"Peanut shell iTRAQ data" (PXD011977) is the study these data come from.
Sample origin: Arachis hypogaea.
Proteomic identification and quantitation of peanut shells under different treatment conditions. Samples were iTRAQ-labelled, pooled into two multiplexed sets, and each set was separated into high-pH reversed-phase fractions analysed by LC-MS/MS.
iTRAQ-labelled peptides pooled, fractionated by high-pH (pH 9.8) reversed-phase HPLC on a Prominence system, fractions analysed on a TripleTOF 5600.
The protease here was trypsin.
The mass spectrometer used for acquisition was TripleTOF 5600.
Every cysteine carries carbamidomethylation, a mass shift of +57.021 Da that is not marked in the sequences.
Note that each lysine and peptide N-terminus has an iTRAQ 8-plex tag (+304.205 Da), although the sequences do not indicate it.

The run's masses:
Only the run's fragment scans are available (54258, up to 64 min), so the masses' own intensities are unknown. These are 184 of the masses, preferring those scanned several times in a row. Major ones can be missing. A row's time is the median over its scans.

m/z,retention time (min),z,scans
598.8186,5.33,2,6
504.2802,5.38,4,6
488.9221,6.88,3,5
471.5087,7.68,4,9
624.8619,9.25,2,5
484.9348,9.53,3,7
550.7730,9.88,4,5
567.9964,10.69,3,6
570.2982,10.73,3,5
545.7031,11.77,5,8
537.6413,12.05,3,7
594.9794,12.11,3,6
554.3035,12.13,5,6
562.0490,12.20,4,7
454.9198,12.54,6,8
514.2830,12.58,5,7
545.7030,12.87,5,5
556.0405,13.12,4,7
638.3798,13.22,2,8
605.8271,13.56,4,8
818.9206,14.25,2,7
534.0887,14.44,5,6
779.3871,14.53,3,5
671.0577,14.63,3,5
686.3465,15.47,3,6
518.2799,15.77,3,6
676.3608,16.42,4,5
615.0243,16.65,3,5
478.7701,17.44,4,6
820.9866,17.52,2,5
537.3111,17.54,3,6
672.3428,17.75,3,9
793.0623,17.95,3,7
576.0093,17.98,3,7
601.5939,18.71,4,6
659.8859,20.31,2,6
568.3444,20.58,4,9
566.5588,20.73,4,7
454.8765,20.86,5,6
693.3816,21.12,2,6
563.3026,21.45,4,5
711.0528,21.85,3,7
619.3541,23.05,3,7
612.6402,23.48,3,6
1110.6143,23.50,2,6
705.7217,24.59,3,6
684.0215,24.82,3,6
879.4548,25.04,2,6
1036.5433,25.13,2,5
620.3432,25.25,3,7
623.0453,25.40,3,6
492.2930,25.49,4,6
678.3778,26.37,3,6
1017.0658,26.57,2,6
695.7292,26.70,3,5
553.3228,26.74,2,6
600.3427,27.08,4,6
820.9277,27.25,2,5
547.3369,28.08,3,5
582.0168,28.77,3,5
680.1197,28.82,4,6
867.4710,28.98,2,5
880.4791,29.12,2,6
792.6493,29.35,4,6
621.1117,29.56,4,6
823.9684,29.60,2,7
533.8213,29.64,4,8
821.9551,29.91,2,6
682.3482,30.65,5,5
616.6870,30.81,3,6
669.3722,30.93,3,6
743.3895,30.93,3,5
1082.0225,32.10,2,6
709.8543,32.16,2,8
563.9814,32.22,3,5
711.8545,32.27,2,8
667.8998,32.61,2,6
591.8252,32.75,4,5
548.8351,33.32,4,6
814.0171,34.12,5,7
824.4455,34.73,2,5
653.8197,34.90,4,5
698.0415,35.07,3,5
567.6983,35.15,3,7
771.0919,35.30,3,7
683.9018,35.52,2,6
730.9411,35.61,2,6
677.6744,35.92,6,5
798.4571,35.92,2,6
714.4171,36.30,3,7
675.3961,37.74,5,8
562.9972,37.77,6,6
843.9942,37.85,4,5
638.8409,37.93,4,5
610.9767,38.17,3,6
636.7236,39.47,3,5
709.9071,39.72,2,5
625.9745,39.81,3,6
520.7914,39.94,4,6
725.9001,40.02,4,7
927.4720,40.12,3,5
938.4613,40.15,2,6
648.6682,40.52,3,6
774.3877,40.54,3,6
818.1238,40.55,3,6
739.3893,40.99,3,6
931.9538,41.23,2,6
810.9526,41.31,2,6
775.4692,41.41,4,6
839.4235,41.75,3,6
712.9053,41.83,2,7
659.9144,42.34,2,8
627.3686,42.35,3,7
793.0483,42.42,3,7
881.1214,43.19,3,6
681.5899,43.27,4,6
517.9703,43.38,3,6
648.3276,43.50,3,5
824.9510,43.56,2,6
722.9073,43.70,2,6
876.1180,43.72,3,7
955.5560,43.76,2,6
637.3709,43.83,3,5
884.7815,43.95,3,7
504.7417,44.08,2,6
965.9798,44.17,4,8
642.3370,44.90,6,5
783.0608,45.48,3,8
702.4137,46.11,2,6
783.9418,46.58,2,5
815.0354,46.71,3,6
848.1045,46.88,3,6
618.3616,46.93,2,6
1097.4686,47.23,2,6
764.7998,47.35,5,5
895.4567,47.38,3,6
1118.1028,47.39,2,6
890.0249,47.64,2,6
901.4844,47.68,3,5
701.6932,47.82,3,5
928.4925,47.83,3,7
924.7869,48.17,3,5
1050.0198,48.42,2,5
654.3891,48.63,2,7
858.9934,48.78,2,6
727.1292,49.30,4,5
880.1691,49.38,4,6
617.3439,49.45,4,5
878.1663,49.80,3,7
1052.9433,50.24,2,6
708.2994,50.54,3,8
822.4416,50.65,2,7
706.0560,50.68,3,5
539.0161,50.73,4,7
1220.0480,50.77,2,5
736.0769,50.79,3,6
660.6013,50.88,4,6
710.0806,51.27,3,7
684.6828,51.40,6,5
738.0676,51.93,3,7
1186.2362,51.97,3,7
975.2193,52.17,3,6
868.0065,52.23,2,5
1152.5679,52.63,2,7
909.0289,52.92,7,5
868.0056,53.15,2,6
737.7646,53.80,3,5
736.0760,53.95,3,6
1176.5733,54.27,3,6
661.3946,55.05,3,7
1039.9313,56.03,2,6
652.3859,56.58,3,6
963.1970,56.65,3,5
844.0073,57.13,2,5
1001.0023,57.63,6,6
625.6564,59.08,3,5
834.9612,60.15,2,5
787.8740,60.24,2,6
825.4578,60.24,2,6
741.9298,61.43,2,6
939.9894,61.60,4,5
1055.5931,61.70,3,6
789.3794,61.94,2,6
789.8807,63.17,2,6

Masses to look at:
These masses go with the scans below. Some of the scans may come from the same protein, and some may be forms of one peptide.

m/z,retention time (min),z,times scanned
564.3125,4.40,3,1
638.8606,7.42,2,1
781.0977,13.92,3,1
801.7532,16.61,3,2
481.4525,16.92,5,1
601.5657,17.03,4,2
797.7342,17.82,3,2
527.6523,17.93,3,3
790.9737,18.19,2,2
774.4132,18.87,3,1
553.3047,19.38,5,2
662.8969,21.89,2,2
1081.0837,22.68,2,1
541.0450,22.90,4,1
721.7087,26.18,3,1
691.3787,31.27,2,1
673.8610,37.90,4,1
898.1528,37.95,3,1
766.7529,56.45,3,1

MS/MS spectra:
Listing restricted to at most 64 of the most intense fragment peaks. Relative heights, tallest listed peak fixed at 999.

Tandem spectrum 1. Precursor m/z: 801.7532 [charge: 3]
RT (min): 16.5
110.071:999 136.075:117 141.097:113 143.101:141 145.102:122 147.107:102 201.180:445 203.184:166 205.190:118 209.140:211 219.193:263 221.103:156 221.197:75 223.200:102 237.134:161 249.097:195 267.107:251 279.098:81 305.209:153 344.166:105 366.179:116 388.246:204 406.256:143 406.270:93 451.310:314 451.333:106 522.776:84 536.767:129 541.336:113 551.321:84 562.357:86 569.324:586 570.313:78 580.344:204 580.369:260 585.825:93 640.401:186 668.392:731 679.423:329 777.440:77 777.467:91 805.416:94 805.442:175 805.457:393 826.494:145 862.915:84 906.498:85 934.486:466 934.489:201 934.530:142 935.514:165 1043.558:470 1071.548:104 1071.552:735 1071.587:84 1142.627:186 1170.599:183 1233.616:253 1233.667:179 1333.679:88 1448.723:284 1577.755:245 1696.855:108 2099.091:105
Peak annotations: 110.07 = immonium H, 136.08 = immonium Y, 209.14 = VH-CO internal, 237.13 = VH internal, 249.10 = HE-H2O internal, 267.11 = HE internal, 279.10 = YD internal, 366.18 = VHE internal, 406.26 = b1, 451.31 = y1, 541.34 = a2, 551.32 = b2-H2O, 562.36 = y2-H2O, 569.32 = b2, 580.37 = y2, 585.83 = b7^2, 640.40 = a3, 668.39 = b3, 679.42 = y3, 805.46 = b4, 826.49 = y4, 862.92 = b11^2, 906.50 = a5, 934.49 = b5, 1043.56 = a6, 1071.55 = b6, 1142.63 = a7, 1170.60 = b7, 1233.62 = y7, 1333.68 = b8, 1448.72 = b9, 1577.76 = b10
Best hit: TYVHEHVYDEFVEK, 99%

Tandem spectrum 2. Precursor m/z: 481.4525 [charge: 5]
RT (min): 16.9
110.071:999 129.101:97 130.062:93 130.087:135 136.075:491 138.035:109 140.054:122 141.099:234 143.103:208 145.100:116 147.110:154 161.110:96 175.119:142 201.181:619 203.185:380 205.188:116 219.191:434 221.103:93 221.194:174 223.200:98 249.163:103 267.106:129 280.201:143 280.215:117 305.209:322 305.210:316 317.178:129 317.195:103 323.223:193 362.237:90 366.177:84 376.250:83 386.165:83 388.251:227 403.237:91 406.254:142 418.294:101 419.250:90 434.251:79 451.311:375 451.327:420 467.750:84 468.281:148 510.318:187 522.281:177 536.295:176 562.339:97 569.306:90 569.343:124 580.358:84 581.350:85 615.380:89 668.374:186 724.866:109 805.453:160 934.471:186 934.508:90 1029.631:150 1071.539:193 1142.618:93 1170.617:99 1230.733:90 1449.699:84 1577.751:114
The same neutral mass as scan 1, at another charge and at about the same time. Shared peaks include that scan's b1, b4, b5, b6, b7, b10, y1 and y2.
Peak annotations: 110.07 = immonium H, 136.08 = immonium Y, 305.21 = whole tag, 366.18 = VHE internal, 403.24 = b4^2, 406.25 = b1, 451.31 = y1, 467.75 = b5^2, 562.34 = y2-H2O, 580.36 = y2, 724.87 = b9^2, 805.45 = b4, 934.51 = b5, 1071.54 = b6, 1142.62 = a7, 1170.62 = b7, 1577.75 = b10
Best hit: TYVHEHVYDEFVEK, 99%

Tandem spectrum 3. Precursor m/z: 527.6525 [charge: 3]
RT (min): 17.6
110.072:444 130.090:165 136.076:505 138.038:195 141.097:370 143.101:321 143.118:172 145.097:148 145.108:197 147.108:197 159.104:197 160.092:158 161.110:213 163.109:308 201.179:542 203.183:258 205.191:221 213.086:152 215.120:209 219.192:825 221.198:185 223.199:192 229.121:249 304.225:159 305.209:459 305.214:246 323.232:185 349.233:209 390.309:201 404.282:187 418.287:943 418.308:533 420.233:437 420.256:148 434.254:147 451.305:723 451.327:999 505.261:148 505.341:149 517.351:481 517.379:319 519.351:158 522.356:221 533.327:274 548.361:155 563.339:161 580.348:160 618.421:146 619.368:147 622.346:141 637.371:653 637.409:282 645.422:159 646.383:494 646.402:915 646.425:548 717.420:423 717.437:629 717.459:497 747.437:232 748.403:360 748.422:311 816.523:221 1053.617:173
Peak annotations: 305.21 = whole tag, 390.31 = a1, 418.29 = b1, 451.33 = y1, 517.35 = b2, 563.34 = y2-NH3, 580.35 = y2, 618.42 = a3, 619.37 = y3-H2O, 637.37 = y3, 646.40 = b3, 717.44 = b4, 747.44 = y4-H2O, 748.42 = y4-NH3, 816.52 = b5
Best hit: IVEAVQGEK, 99%

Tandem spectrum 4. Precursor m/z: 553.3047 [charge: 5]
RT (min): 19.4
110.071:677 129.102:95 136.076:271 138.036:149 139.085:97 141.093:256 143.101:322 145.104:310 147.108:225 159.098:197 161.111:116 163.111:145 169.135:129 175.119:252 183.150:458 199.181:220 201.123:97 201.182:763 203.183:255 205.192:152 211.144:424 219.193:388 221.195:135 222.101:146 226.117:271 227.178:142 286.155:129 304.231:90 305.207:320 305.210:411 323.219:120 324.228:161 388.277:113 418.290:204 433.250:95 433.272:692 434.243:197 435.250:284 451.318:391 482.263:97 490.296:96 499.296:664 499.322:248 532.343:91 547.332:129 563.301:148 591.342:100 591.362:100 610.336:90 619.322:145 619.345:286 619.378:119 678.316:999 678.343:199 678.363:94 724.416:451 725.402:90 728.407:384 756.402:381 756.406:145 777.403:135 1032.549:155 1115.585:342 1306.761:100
Peak annotations: 110.07 = immonium H, 136.08 = immonium Y, 175.12 = y1, 286.16 = y2-NH3, 305.21 = whole tag, 433.27 = b1, 435.25 = b4^2, 482.26 = y4-NH3, 499.30 = y4, 591.36 = a2, 610.34 = y5-NH3, 619.35 = b2, 724.42 = y6, 728.41 = a3, 756.41 = b3, 777.40 = y16^3, 1032.55 = b5, 1115.59 = b6-H2O
Best hit: QWHLYTVMDQKPQPVQR, 99%

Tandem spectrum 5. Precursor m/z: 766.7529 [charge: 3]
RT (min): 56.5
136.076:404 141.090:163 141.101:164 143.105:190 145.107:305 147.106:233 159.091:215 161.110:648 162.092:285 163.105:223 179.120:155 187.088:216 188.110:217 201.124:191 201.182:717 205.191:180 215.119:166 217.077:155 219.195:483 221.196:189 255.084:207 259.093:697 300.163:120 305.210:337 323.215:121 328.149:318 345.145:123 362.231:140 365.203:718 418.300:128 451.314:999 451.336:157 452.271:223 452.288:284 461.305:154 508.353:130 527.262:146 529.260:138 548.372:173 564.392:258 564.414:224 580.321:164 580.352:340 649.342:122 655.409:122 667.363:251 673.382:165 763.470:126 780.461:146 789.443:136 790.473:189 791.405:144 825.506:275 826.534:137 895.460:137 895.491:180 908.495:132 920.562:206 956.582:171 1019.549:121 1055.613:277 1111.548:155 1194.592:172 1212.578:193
Peak annotations: 305.21 = whole tag, 451.31 = y1, 452.29 = b1, 564.39 = y2, 667.36 = b3, 780.46 = b4, 895.49 = b5, 1111.55 = b7, 1194.59 = b8-H2O, 1212.58 = b8
Best hit: FQSIDTDTFLDFLK, 99%

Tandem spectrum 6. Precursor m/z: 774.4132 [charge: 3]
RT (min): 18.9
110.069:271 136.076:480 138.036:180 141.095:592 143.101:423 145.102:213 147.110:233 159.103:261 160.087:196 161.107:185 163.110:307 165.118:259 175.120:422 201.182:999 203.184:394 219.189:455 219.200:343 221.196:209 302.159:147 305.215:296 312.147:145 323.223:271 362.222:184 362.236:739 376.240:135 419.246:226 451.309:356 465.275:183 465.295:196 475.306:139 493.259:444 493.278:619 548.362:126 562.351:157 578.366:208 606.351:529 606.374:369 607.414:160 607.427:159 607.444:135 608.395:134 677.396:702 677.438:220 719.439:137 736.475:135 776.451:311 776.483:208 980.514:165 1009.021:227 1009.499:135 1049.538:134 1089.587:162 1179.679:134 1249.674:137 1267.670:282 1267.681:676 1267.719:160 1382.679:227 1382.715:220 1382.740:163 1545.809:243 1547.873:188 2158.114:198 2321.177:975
Peak annotations: 136.08 = immonium Y, 175.12 = y1, 305.22 = whole tag, 362.24 = b1, 465.28 = a2, 493.28 = b2, 578.37 = a3, 606.35 = b3, 607.41 = y2, 677.40 = b4, 719.44 = y3-NH3, 736.48 = y3, 776.45 = b5, 980.51 = y5, 1049.54 = y6-H2O, 1249.67 = y8-H2O, 1267.68 = y8, 1382.72 = y9
Best hit: GMLAVYN[Deamidated]SLSEDEKR, 98%

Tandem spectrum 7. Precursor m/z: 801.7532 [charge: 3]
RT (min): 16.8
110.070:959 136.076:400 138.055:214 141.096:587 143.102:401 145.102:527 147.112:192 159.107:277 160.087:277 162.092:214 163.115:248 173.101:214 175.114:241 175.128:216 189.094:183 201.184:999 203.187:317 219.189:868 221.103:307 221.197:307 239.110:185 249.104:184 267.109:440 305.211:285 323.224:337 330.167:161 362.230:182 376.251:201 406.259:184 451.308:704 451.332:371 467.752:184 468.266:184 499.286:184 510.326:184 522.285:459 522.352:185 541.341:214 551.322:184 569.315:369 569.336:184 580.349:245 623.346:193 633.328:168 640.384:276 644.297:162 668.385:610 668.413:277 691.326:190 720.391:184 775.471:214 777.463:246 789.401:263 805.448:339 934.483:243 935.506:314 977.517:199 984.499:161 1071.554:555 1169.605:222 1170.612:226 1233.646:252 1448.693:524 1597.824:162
The same precursor as scan 1 and at about the same time. The peaks in common include scan 1's b2, b3, b4, b5, b6, b7, b9 and y1.
Peak annotations: 110.07 = immonium H, 136.08 = immonium Y, 305.21 = whole tag, 406.26 = b1, 451.31 = y1, 467.75 = b5^2, 551.32 = b2-H2O, 569.32 = b2, 580.35 = y2, 640.38 = a3, 668.39 = b3, 805.45 = b4, 934.48 = b5, 1071.55 = b6, 1170.61 = b7, 1233.65 = y7, 1448.69 = b9
Best hit: TYVHEHVYDEFVEK, 99%

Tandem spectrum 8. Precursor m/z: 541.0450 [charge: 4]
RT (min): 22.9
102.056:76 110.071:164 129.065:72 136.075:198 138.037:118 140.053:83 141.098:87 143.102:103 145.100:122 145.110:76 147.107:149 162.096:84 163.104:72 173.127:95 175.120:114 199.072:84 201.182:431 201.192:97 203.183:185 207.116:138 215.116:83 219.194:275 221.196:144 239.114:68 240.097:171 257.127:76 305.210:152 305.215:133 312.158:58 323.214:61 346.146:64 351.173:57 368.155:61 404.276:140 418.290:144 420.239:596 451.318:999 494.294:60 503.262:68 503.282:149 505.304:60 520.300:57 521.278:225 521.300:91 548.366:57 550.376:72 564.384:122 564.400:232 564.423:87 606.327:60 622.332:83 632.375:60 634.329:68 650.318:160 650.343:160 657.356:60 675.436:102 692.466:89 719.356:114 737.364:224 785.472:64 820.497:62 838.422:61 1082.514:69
Peak annotations: 102.06 = immonium E, 305.21 = whole tag, 420.24 = b1, 451.32 = y1, 503.28 = b2-H2O, 521.28 = b2, 564.40 = y2, 622.33 = a3, 650.32 = b3, 675.44 = y3-NH3, 692.47 = y3, 719.36 = b4-H2O, 737.36 = b4, 1082.51 = b7-H2O
Best hit: DTESFESLQQQIK, 99%

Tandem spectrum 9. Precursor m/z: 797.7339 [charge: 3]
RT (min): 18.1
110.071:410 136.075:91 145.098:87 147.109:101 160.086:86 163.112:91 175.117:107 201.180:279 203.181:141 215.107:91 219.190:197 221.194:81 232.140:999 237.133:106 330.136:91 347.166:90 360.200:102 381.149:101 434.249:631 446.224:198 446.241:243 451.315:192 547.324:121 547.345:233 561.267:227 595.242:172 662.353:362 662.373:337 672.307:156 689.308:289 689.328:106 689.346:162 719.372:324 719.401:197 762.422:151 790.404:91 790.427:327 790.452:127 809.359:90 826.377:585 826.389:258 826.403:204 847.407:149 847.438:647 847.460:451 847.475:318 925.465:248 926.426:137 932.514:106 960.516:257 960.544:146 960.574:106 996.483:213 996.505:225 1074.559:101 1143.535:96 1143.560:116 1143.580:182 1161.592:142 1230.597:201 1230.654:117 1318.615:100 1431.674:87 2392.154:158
Peak annotations: 110.07 = immonium H, 175.12 = y1, 215.11 = y4-NH3^2, 232.14 = y2, 330.14 = y3-NH3, 347.17 = y3, 434.25 = b1, 446.24 = y4, 547.35 = b2, 561.27 = y5, 662.37 = b3, 672.31 = y6-NH3, 689.33 = y6, 719.40 = b4, 790.43 = b5, 809.36 = y7-NH3, 826.38 = y7, 847.44 = b6, 925.47 = y8, 960.54 = b7, 996.48 = y9, 1074.56 = b8, 1143.56 = y10, 1143.58 = b9-H2O, 1161.59 = b9, 1230.60 = y11, 1431.67 = y13
Best hit: EIN[Deamidated]GAGINSSFAVHQDVDGR, 99%

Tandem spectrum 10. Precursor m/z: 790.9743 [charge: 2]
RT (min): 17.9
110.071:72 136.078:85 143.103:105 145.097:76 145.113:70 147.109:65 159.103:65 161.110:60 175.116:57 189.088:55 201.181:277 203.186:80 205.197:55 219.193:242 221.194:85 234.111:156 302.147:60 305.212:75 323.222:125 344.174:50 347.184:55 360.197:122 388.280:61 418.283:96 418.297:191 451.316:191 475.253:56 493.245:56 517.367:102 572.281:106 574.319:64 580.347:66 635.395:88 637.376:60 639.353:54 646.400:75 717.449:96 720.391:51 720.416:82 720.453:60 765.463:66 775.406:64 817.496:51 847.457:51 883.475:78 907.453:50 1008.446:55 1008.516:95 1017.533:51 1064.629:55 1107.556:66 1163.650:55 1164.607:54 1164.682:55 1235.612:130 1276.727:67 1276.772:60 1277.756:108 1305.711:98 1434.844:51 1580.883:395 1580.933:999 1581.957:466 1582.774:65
The same neutral mass as scan 3, in a different charge state and at about the same time. Recurring here: scan 3's b1, b3, b4, y1, y2 and y3.
Peak annotations: 305.21 = whole tag, 418.30 = b1, 451.32 = y1, 517.37 = b2, 580.35 = y2, 637.38 = y3, 646.40 = b3, 717.45 = b4, 1163.65 = y8, 1580.93 = precursor
Best hit: IVEAVQGEK, 90%

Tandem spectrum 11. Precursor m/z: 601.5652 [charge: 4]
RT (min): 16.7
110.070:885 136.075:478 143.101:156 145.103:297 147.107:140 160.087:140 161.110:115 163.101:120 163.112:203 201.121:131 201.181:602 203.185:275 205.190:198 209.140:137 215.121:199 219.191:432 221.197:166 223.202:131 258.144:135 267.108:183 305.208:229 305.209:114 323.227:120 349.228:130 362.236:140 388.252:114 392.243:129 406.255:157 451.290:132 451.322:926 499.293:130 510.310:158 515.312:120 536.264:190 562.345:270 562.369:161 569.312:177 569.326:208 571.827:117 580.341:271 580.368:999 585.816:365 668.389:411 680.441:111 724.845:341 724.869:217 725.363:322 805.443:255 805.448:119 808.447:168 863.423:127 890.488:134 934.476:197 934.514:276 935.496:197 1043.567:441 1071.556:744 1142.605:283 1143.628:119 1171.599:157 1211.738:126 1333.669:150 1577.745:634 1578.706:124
The same neutral mass as scan 2, in a different charge state and at about the same time. Shared peaks include that scan's b1, b4, b6, b9^2, b10, y1 and y2.
Peak annotations: 110.07 = immonium H, 136.08 = immonium Y, 267.11 = HE internal, 406.26 = b1, 451.32 = y1, 562.35 = y2-H2O, 569.33 = b2, 580.37 = y2, 585.82 = b7^2, 668.39 = b3, 724.87 = b9^2, 805.45 = b4, 934.48 = b5, 1071.56 = b6, 1333.67 = b8, 1577.75 = b10
Best hit: TYVHEHVYDEFVEK, 99%

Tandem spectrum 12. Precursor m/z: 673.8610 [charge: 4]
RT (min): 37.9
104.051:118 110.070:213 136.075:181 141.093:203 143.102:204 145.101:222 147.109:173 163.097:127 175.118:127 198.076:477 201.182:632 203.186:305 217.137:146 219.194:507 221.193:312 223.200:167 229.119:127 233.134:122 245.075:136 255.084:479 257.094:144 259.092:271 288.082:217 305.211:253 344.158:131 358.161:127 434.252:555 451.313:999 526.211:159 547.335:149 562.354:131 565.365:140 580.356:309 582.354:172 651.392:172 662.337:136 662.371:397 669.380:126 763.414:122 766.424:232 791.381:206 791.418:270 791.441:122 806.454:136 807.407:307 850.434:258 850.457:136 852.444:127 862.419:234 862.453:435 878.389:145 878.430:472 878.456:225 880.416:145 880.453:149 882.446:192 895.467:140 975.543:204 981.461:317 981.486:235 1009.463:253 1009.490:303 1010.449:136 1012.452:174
Peak annotations: 104.05 = immonium M, 110.07 = immonium H, 288.08 = N[Deamidated]GD internal, 305.21 = whole tag, 358.16 = IDE internal, 434.25 = b1, 451.31 = y1, 547.34 = b2, 582.35 = y2, 651.39 = y3-H2O, 662.37 = b3, 669.38 = y3, 763.41 = a4, 791.42 = b4, 806.45 = y4, 850.46 = y13-H2O^2, 862.45 = b5, 975.54 = b6
Best hit: EIDEALIN[Deamidated]GDIDIAVHSMK, 85%

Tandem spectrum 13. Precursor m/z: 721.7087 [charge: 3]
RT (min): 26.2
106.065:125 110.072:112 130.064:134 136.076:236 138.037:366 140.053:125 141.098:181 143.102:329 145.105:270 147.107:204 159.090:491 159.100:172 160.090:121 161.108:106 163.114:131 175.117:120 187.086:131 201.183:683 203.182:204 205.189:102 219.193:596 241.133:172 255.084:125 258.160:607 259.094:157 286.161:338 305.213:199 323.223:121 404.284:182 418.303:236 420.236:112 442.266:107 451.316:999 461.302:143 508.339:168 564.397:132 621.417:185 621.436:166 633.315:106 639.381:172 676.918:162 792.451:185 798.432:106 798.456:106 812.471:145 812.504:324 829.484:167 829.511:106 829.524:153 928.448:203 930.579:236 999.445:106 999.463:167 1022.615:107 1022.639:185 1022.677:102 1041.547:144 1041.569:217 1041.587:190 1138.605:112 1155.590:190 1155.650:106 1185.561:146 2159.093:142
Peak annotations: 136.08 = immonium Y, 305.21 = whole tag, 404.28 = b1, 451.32 = y1, 461.30 = b2, 508.34 = y2, 639.38 = y3, 792.45 = b5
Best hit: VGPYAVEDM[Oxidation]IEMGK, 90%

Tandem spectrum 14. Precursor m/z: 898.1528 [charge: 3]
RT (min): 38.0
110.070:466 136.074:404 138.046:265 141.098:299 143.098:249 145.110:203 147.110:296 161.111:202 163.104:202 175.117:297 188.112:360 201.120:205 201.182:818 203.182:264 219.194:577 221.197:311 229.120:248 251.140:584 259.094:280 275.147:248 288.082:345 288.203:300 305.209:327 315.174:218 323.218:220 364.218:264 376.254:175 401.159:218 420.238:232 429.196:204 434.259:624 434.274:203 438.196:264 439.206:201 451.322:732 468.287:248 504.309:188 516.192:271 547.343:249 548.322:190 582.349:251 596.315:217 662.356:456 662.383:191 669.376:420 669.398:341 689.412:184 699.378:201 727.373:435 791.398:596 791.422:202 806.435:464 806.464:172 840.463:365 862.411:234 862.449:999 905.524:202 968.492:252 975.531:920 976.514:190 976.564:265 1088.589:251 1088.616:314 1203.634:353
Peak annotations: 110.07 = immonium H, 434.26 = b1, 451.32 = y1, 547.34 = b2, 582.35 = y2, 662.36 = b3, 669.40 = y3, 791.40 = b4, 806.46 = y4, 862.45 = b5, 905.52 = y5, 975.53 = b6, 976.56 = y6, 1088.62 = b7
Best hit: EIDEALINGDIDIAVHSMK as its M+1 isotope, 50% or EIDEALIN[Deamidated]GDIDIAVHSMK, 35%
The extra dalton could be deamidation or an isotope peak.

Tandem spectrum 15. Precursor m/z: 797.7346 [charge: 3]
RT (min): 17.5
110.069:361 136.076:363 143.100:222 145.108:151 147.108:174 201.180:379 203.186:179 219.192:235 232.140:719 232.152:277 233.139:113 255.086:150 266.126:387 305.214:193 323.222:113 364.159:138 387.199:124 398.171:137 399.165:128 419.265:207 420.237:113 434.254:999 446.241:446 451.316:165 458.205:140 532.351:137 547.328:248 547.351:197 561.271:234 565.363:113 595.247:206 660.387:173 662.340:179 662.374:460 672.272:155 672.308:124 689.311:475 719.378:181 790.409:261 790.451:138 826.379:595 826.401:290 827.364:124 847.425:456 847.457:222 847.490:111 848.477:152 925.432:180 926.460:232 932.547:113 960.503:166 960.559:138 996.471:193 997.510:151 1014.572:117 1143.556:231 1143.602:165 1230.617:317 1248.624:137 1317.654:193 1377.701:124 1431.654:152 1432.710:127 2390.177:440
Same precursor as scan 9. The peaks in common include that scan's y2, y4, y5, y6, y7, y9, y10 and y13.
Peak annotations: 110.07 = immonium H, 232.14 = y2, 266.13 = HQ internal, 305.21 = whole tag, 434.25 = b1, 446.24 = y4, 561.27 = y5, 662.37 = b3, 672.31 = y6-NH3, 689.31 = y6, 719.38 = b4, 790.41 = b5, 826.38 = y7, 847.46 = b6, 925.43 = y8, 996.47 = y9, 1143.56 = y10, 1143.60 = b9-H2O, 1230.62 = b10-H2O, 1248.62 = b10, 1377.70 = b11-H2O, 1431.65 = y13
Best hit: EIN[Deamidated]GAGINSSFAVHQDVDGR, 99%

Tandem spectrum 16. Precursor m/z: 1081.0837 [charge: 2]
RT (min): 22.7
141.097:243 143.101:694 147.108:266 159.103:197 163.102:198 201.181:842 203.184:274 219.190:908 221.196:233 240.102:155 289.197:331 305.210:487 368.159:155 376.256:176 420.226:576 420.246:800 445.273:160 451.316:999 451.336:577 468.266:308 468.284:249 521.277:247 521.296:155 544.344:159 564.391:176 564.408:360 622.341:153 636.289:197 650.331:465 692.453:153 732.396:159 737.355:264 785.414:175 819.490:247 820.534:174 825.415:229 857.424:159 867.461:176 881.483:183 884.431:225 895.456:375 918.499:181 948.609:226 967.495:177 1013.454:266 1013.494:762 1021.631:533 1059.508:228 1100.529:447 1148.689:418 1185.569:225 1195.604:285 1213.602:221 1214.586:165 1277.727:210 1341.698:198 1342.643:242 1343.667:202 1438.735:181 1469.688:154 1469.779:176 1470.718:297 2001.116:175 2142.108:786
Same neutral mass as scan 8, at another charge and at about the same time. Recurring here: scan 8's b1, b3, b4, y1, y2 and y3.
Peak annotations: 305.21 = whole tag, 420.25 = b1, 451.32 = y1, 521.30 = b2, 564.41 = y2, 622.34 = a3, 650.33 = b3, 692.45 = y3, 737.36 = b4, 820.53 = y4, 884.43 = b5, 1013.45 = b6, 1148.69 = y7, 1213.60 = b8, 1277.73 = y8, 1469.69 = b10
Best hit: DTESFESLQQQIK, 99%

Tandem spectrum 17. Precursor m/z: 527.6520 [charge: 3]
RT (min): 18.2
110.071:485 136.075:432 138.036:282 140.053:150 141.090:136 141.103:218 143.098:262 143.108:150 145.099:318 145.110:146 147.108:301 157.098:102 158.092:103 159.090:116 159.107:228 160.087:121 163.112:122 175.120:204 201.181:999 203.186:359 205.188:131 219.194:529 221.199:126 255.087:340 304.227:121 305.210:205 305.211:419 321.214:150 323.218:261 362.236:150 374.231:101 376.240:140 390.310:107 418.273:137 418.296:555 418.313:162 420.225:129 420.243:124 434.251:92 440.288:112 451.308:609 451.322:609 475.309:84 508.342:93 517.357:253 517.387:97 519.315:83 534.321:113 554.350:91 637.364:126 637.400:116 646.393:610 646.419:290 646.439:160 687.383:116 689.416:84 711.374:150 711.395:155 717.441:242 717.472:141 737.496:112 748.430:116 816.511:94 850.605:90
The same neutral mass as scan 10, in a different charge state and at about the same time. Shared peaks include that scan's b1, b2, b4 and y1.
Peak annotations: 305.21 = whole tag, 418.30 = b1, 451.32 = y1, 517.36 = b2, 646.42 = b3, 717.44 = b4, 816.51 = b5
Best hit: IVEAVQGEK, 90%

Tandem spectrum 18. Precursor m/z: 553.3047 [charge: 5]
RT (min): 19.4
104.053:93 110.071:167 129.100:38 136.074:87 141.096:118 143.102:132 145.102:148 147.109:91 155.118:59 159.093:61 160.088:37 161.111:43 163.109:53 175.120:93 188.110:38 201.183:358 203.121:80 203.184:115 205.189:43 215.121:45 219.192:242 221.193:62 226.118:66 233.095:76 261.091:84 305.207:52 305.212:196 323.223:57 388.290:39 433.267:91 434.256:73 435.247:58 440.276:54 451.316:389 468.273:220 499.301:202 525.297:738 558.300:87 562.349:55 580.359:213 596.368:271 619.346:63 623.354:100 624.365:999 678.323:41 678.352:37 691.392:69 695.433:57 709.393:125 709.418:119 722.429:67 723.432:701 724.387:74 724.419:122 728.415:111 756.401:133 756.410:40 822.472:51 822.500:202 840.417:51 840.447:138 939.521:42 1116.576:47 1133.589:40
Same precursor as scan 4 and at about the same time. Shared peaks include scan 4's b1, b2, b3, b4^2, y1, y4 and y6.
Peak annotations: 104.05 = immonium M, 110.07 = immonium H, 136.07 = immonium Y, 159.09 = immonium W, 175.12 = y1, 305.21 = whole tag, 433.27 = b1, 435.25 = b4^2, 499.30 = y4, 558.30 = b6-H2O^2, 619.35 = b2, 691.39 = y9-H2O^2, 724.42 = y6, 728.42 = a3, 756.41 = b3, 1116.58 = b6-NH3, 1133.59 = b6
Best hit: QWHLYTVMDQKPQPVQR, 99%

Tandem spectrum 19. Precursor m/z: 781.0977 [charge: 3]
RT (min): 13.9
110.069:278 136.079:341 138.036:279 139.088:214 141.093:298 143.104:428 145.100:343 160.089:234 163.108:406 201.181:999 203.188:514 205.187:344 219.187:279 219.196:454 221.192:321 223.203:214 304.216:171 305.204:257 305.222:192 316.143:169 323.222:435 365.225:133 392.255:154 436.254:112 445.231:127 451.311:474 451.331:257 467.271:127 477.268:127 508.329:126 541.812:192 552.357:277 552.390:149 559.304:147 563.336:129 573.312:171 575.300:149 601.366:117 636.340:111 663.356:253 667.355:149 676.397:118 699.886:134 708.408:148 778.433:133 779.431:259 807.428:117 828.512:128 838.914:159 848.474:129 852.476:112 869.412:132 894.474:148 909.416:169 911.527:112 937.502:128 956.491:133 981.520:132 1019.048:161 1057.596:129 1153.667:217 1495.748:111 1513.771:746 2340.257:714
Peak annotations: 451.31 = y1, 541.81 = b4^2, 552.36 = y2, 699.89 = b7^2, 828.51 = y4, 838.91 = b9^2, 1057.60 = y6, 1153.67 = b5, 1495.75 = b8-H2O, 1513.77 = b8
Best hit: SKEEAMNDYITK, 99%

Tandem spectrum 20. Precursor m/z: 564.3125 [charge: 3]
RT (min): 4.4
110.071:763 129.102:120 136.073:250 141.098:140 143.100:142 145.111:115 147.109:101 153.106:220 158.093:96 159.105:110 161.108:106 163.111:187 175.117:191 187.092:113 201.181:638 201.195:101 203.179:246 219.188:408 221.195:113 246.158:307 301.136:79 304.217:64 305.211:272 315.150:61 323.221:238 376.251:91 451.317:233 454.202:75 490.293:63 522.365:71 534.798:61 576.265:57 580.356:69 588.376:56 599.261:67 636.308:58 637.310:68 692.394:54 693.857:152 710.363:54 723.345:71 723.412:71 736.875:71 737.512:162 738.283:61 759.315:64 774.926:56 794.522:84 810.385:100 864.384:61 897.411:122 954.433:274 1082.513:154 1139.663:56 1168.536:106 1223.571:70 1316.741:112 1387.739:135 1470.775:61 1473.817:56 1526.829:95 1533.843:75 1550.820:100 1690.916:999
Peak annotations: 158.09 = y1-NH3, 175.12 = y1, 246.16 = y2, 305.21 = whole tag, 636.31 = y5, 723.35 = y6, 737.51 = b1, 794.52 = b2, 810.39 = y7, 897.41 = y8, 954.43 = y9, 1316.74 = b7
Best hit: KGSSSFNEAR, 99%

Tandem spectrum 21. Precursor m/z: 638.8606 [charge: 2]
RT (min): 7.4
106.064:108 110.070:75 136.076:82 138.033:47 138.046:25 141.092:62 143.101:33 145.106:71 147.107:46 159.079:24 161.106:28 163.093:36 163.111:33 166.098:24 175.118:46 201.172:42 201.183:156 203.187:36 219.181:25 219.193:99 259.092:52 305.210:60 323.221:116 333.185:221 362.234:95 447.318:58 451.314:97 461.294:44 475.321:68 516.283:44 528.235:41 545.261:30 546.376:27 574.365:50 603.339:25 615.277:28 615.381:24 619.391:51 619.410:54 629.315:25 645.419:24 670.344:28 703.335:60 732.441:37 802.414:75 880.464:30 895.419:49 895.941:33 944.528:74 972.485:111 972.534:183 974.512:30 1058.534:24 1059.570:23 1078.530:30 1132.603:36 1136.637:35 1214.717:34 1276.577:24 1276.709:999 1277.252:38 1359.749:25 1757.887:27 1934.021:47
Peak annotations: 175.12 = y1, 305.21 = whole tag, 333.19 = y3, 362.23 = b1, 447.32 = a2, 475.32 = b2, 528.24 = y5-NH3, 545.26 = y5, 615.28 = y6-NH3, 645.42 = b4, 703.34 = y7, 802.41 = y8, 944.53 = b7, 1276.71 = precursor
Best hit: GLVASPDGTR, 99%

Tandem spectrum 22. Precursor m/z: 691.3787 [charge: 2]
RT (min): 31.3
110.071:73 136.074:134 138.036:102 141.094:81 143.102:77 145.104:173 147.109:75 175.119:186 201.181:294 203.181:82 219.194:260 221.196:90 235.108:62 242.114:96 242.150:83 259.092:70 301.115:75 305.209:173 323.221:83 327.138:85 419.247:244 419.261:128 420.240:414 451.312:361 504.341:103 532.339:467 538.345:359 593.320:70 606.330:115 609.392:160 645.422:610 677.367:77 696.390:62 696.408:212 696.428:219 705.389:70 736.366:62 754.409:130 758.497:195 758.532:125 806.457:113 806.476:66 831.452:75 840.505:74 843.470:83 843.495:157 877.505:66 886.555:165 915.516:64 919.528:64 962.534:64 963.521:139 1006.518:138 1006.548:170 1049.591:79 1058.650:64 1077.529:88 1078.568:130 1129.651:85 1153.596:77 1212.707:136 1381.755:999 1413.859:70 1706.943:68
Peak annotations: 175.12 = y1, 420.24 = b1, 606.33 = b2, 677.37 = y5, 705.39 = b3, 962.53 = y7, 1381.76 = precursor
Best hit: DWVLNQFR, 90%
Likely interfering peptide: NLILQGDATFSASK (3+), giving 532.34 = b2, 609.39 = y3, 645.42 = b3, 843.50 = y5, 1129.65 = b8

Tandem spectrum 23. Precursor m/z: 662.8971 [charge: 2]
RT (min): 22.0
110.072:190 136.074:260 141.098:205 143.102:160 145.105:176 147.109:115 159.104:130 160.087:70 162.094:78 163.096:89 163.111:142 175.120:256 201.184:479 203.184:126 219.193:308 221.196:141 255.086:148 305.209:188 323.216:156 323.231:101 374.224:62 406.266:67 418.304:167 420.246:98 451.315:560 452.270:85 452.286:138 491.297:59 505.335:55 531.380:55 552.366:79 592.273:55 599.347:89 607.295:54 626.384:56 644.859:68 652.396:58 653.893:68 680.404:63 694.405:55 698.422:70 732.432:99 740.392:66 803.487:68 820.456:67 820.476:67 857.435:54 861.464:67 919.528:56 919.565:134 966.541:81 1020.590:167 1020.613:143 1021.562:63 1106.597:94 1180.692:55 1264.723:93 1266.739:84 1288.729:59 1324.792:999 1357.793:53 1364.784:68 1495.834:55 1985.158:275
Peak annotations: 136.07 = immonium Y, 175.12 = y1, 406.27 = b1, 505.34 = b2, 653.89 = precursor-H2O^2, 803.49 = b6, 820.48 = y8, 919.53 = y9, 966.54 = b7, 1324.79 = precursor
Best hit: TVGIGAYLAR, 90%

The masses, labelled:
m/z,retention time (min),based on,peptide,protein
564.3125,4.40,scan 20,KGSSSFNEAR,"Ketol-acid reductoisomerase, chloroplastic (A0A445A4W1)"
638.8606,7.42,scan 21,GLVASPDGTR,"Porphobilinogen deaminase, chloroplastic (A0A445D6W1)"
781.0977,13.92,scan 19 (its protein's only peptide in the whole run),SKEEAMNDYITK,ACB domain-containing protein (A0A444WVD1) (rests on one peptide)
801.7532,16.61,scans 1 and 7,TYVHEHVYDEFVEK,aldehyde dehydrogenase (NAD(+)) (A0A445DPK7)
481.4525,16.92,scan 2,TYVHEHVYDEFVEK,aldehyde dehydrogenase (NAD(+)) (A0A445DPK7)
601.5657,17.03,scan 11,TYVHEHVYDEFVEK,aldehyde dehydrogenase (NAD(+)) (A0A445DPK7)
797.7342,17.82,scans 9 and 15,EIN[Deamidated]GAGINSSFAVHQDVDGR,"Ketol-acid reductoisomerase, chloroplastic (A0A445A4W1)"
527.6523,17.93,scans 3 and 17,IVEAVQGEK,Leucine aminopeptidase (A0A444XUU8)
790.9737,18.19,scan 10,IVEAVQGEK,Leucine aminopeptidase (A0A444XUU8)
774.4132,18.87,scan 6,GMLAVYN[Deamidated]SLSEDEKR,"Ketol-acid reductoisomerase, chloroplastic (A0A445A4W1)"
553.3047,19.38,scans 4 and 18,QWHLYTVMDQKPQPVQR,Uncharacterized protein (A0A445C9V3)
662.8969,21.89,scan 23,TVGIGAYLAR,Uncharacterized protein (A0A445C9V3)
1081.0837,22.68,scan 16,DTESFESLQQQIK,Uncharacterized protein (A0A445C9V3)
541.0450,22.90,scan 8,DTESFESLQQQIK,Uncharacterized protein (A0A445C9V3)
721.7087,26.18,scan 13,VGPYAVEDM[Oxidation]IEMGK,"Porphobilinogen deaminase, chloroplastic (A0A445D6W1)"
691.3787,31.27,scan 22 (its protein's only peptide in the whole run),DWVLNQFR,RNA helicase (A0A445EKL2) (rests on one peptide)
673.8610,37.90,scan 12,EIDEALIN[Deamidated]GDIDIAVHSMK,"a variant or close relative of Porphobilinogen deaminase, chloroplastic (A0A445D6W1)"
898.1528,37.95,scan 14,EIDEALINGDIDIAVHSMK as its M+1 isotope (uncertain),"a variant or close relative of Porphobilinogen deaminase, chloroplastic (A0A445D6W1)"
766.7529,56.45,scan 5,FQSIDTDTFLDFLK,Leucine aminopeptidase (A0A444XUU8)

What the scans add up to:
- Scans 3, 5, 10 and 17: 2 peptides of Leucine aminopeptidase (Ahy_B09g099503, A0A444XUU8). These scans cover residues 336-344 and 423-436 of its 609 residues.
- Scans 4, 8, 16, 18 and 23: 3 peptides of Uncharacterized protein (Ahy_A07g033568, A0A445C9V3). These scans cover residues 1296-1312, 1749-1758 and 2081-2093 of its 2263 residues.
- Scans 6, 9, 15 and 20: 3 peptides of Ketol-acid reductoisomerase, chloroplastic (Ahy_B03g066672, A0A445A4W1). These scans cover residues 147-156, 251-270 and 352-366 of its 581 residues.
- Scans 12, 13, 14 and 21: 3 peptides of Porphobilinogen deaminase, chloroplastic (Ahy_A05g024754, A0A445D6W1) or of its close relatives.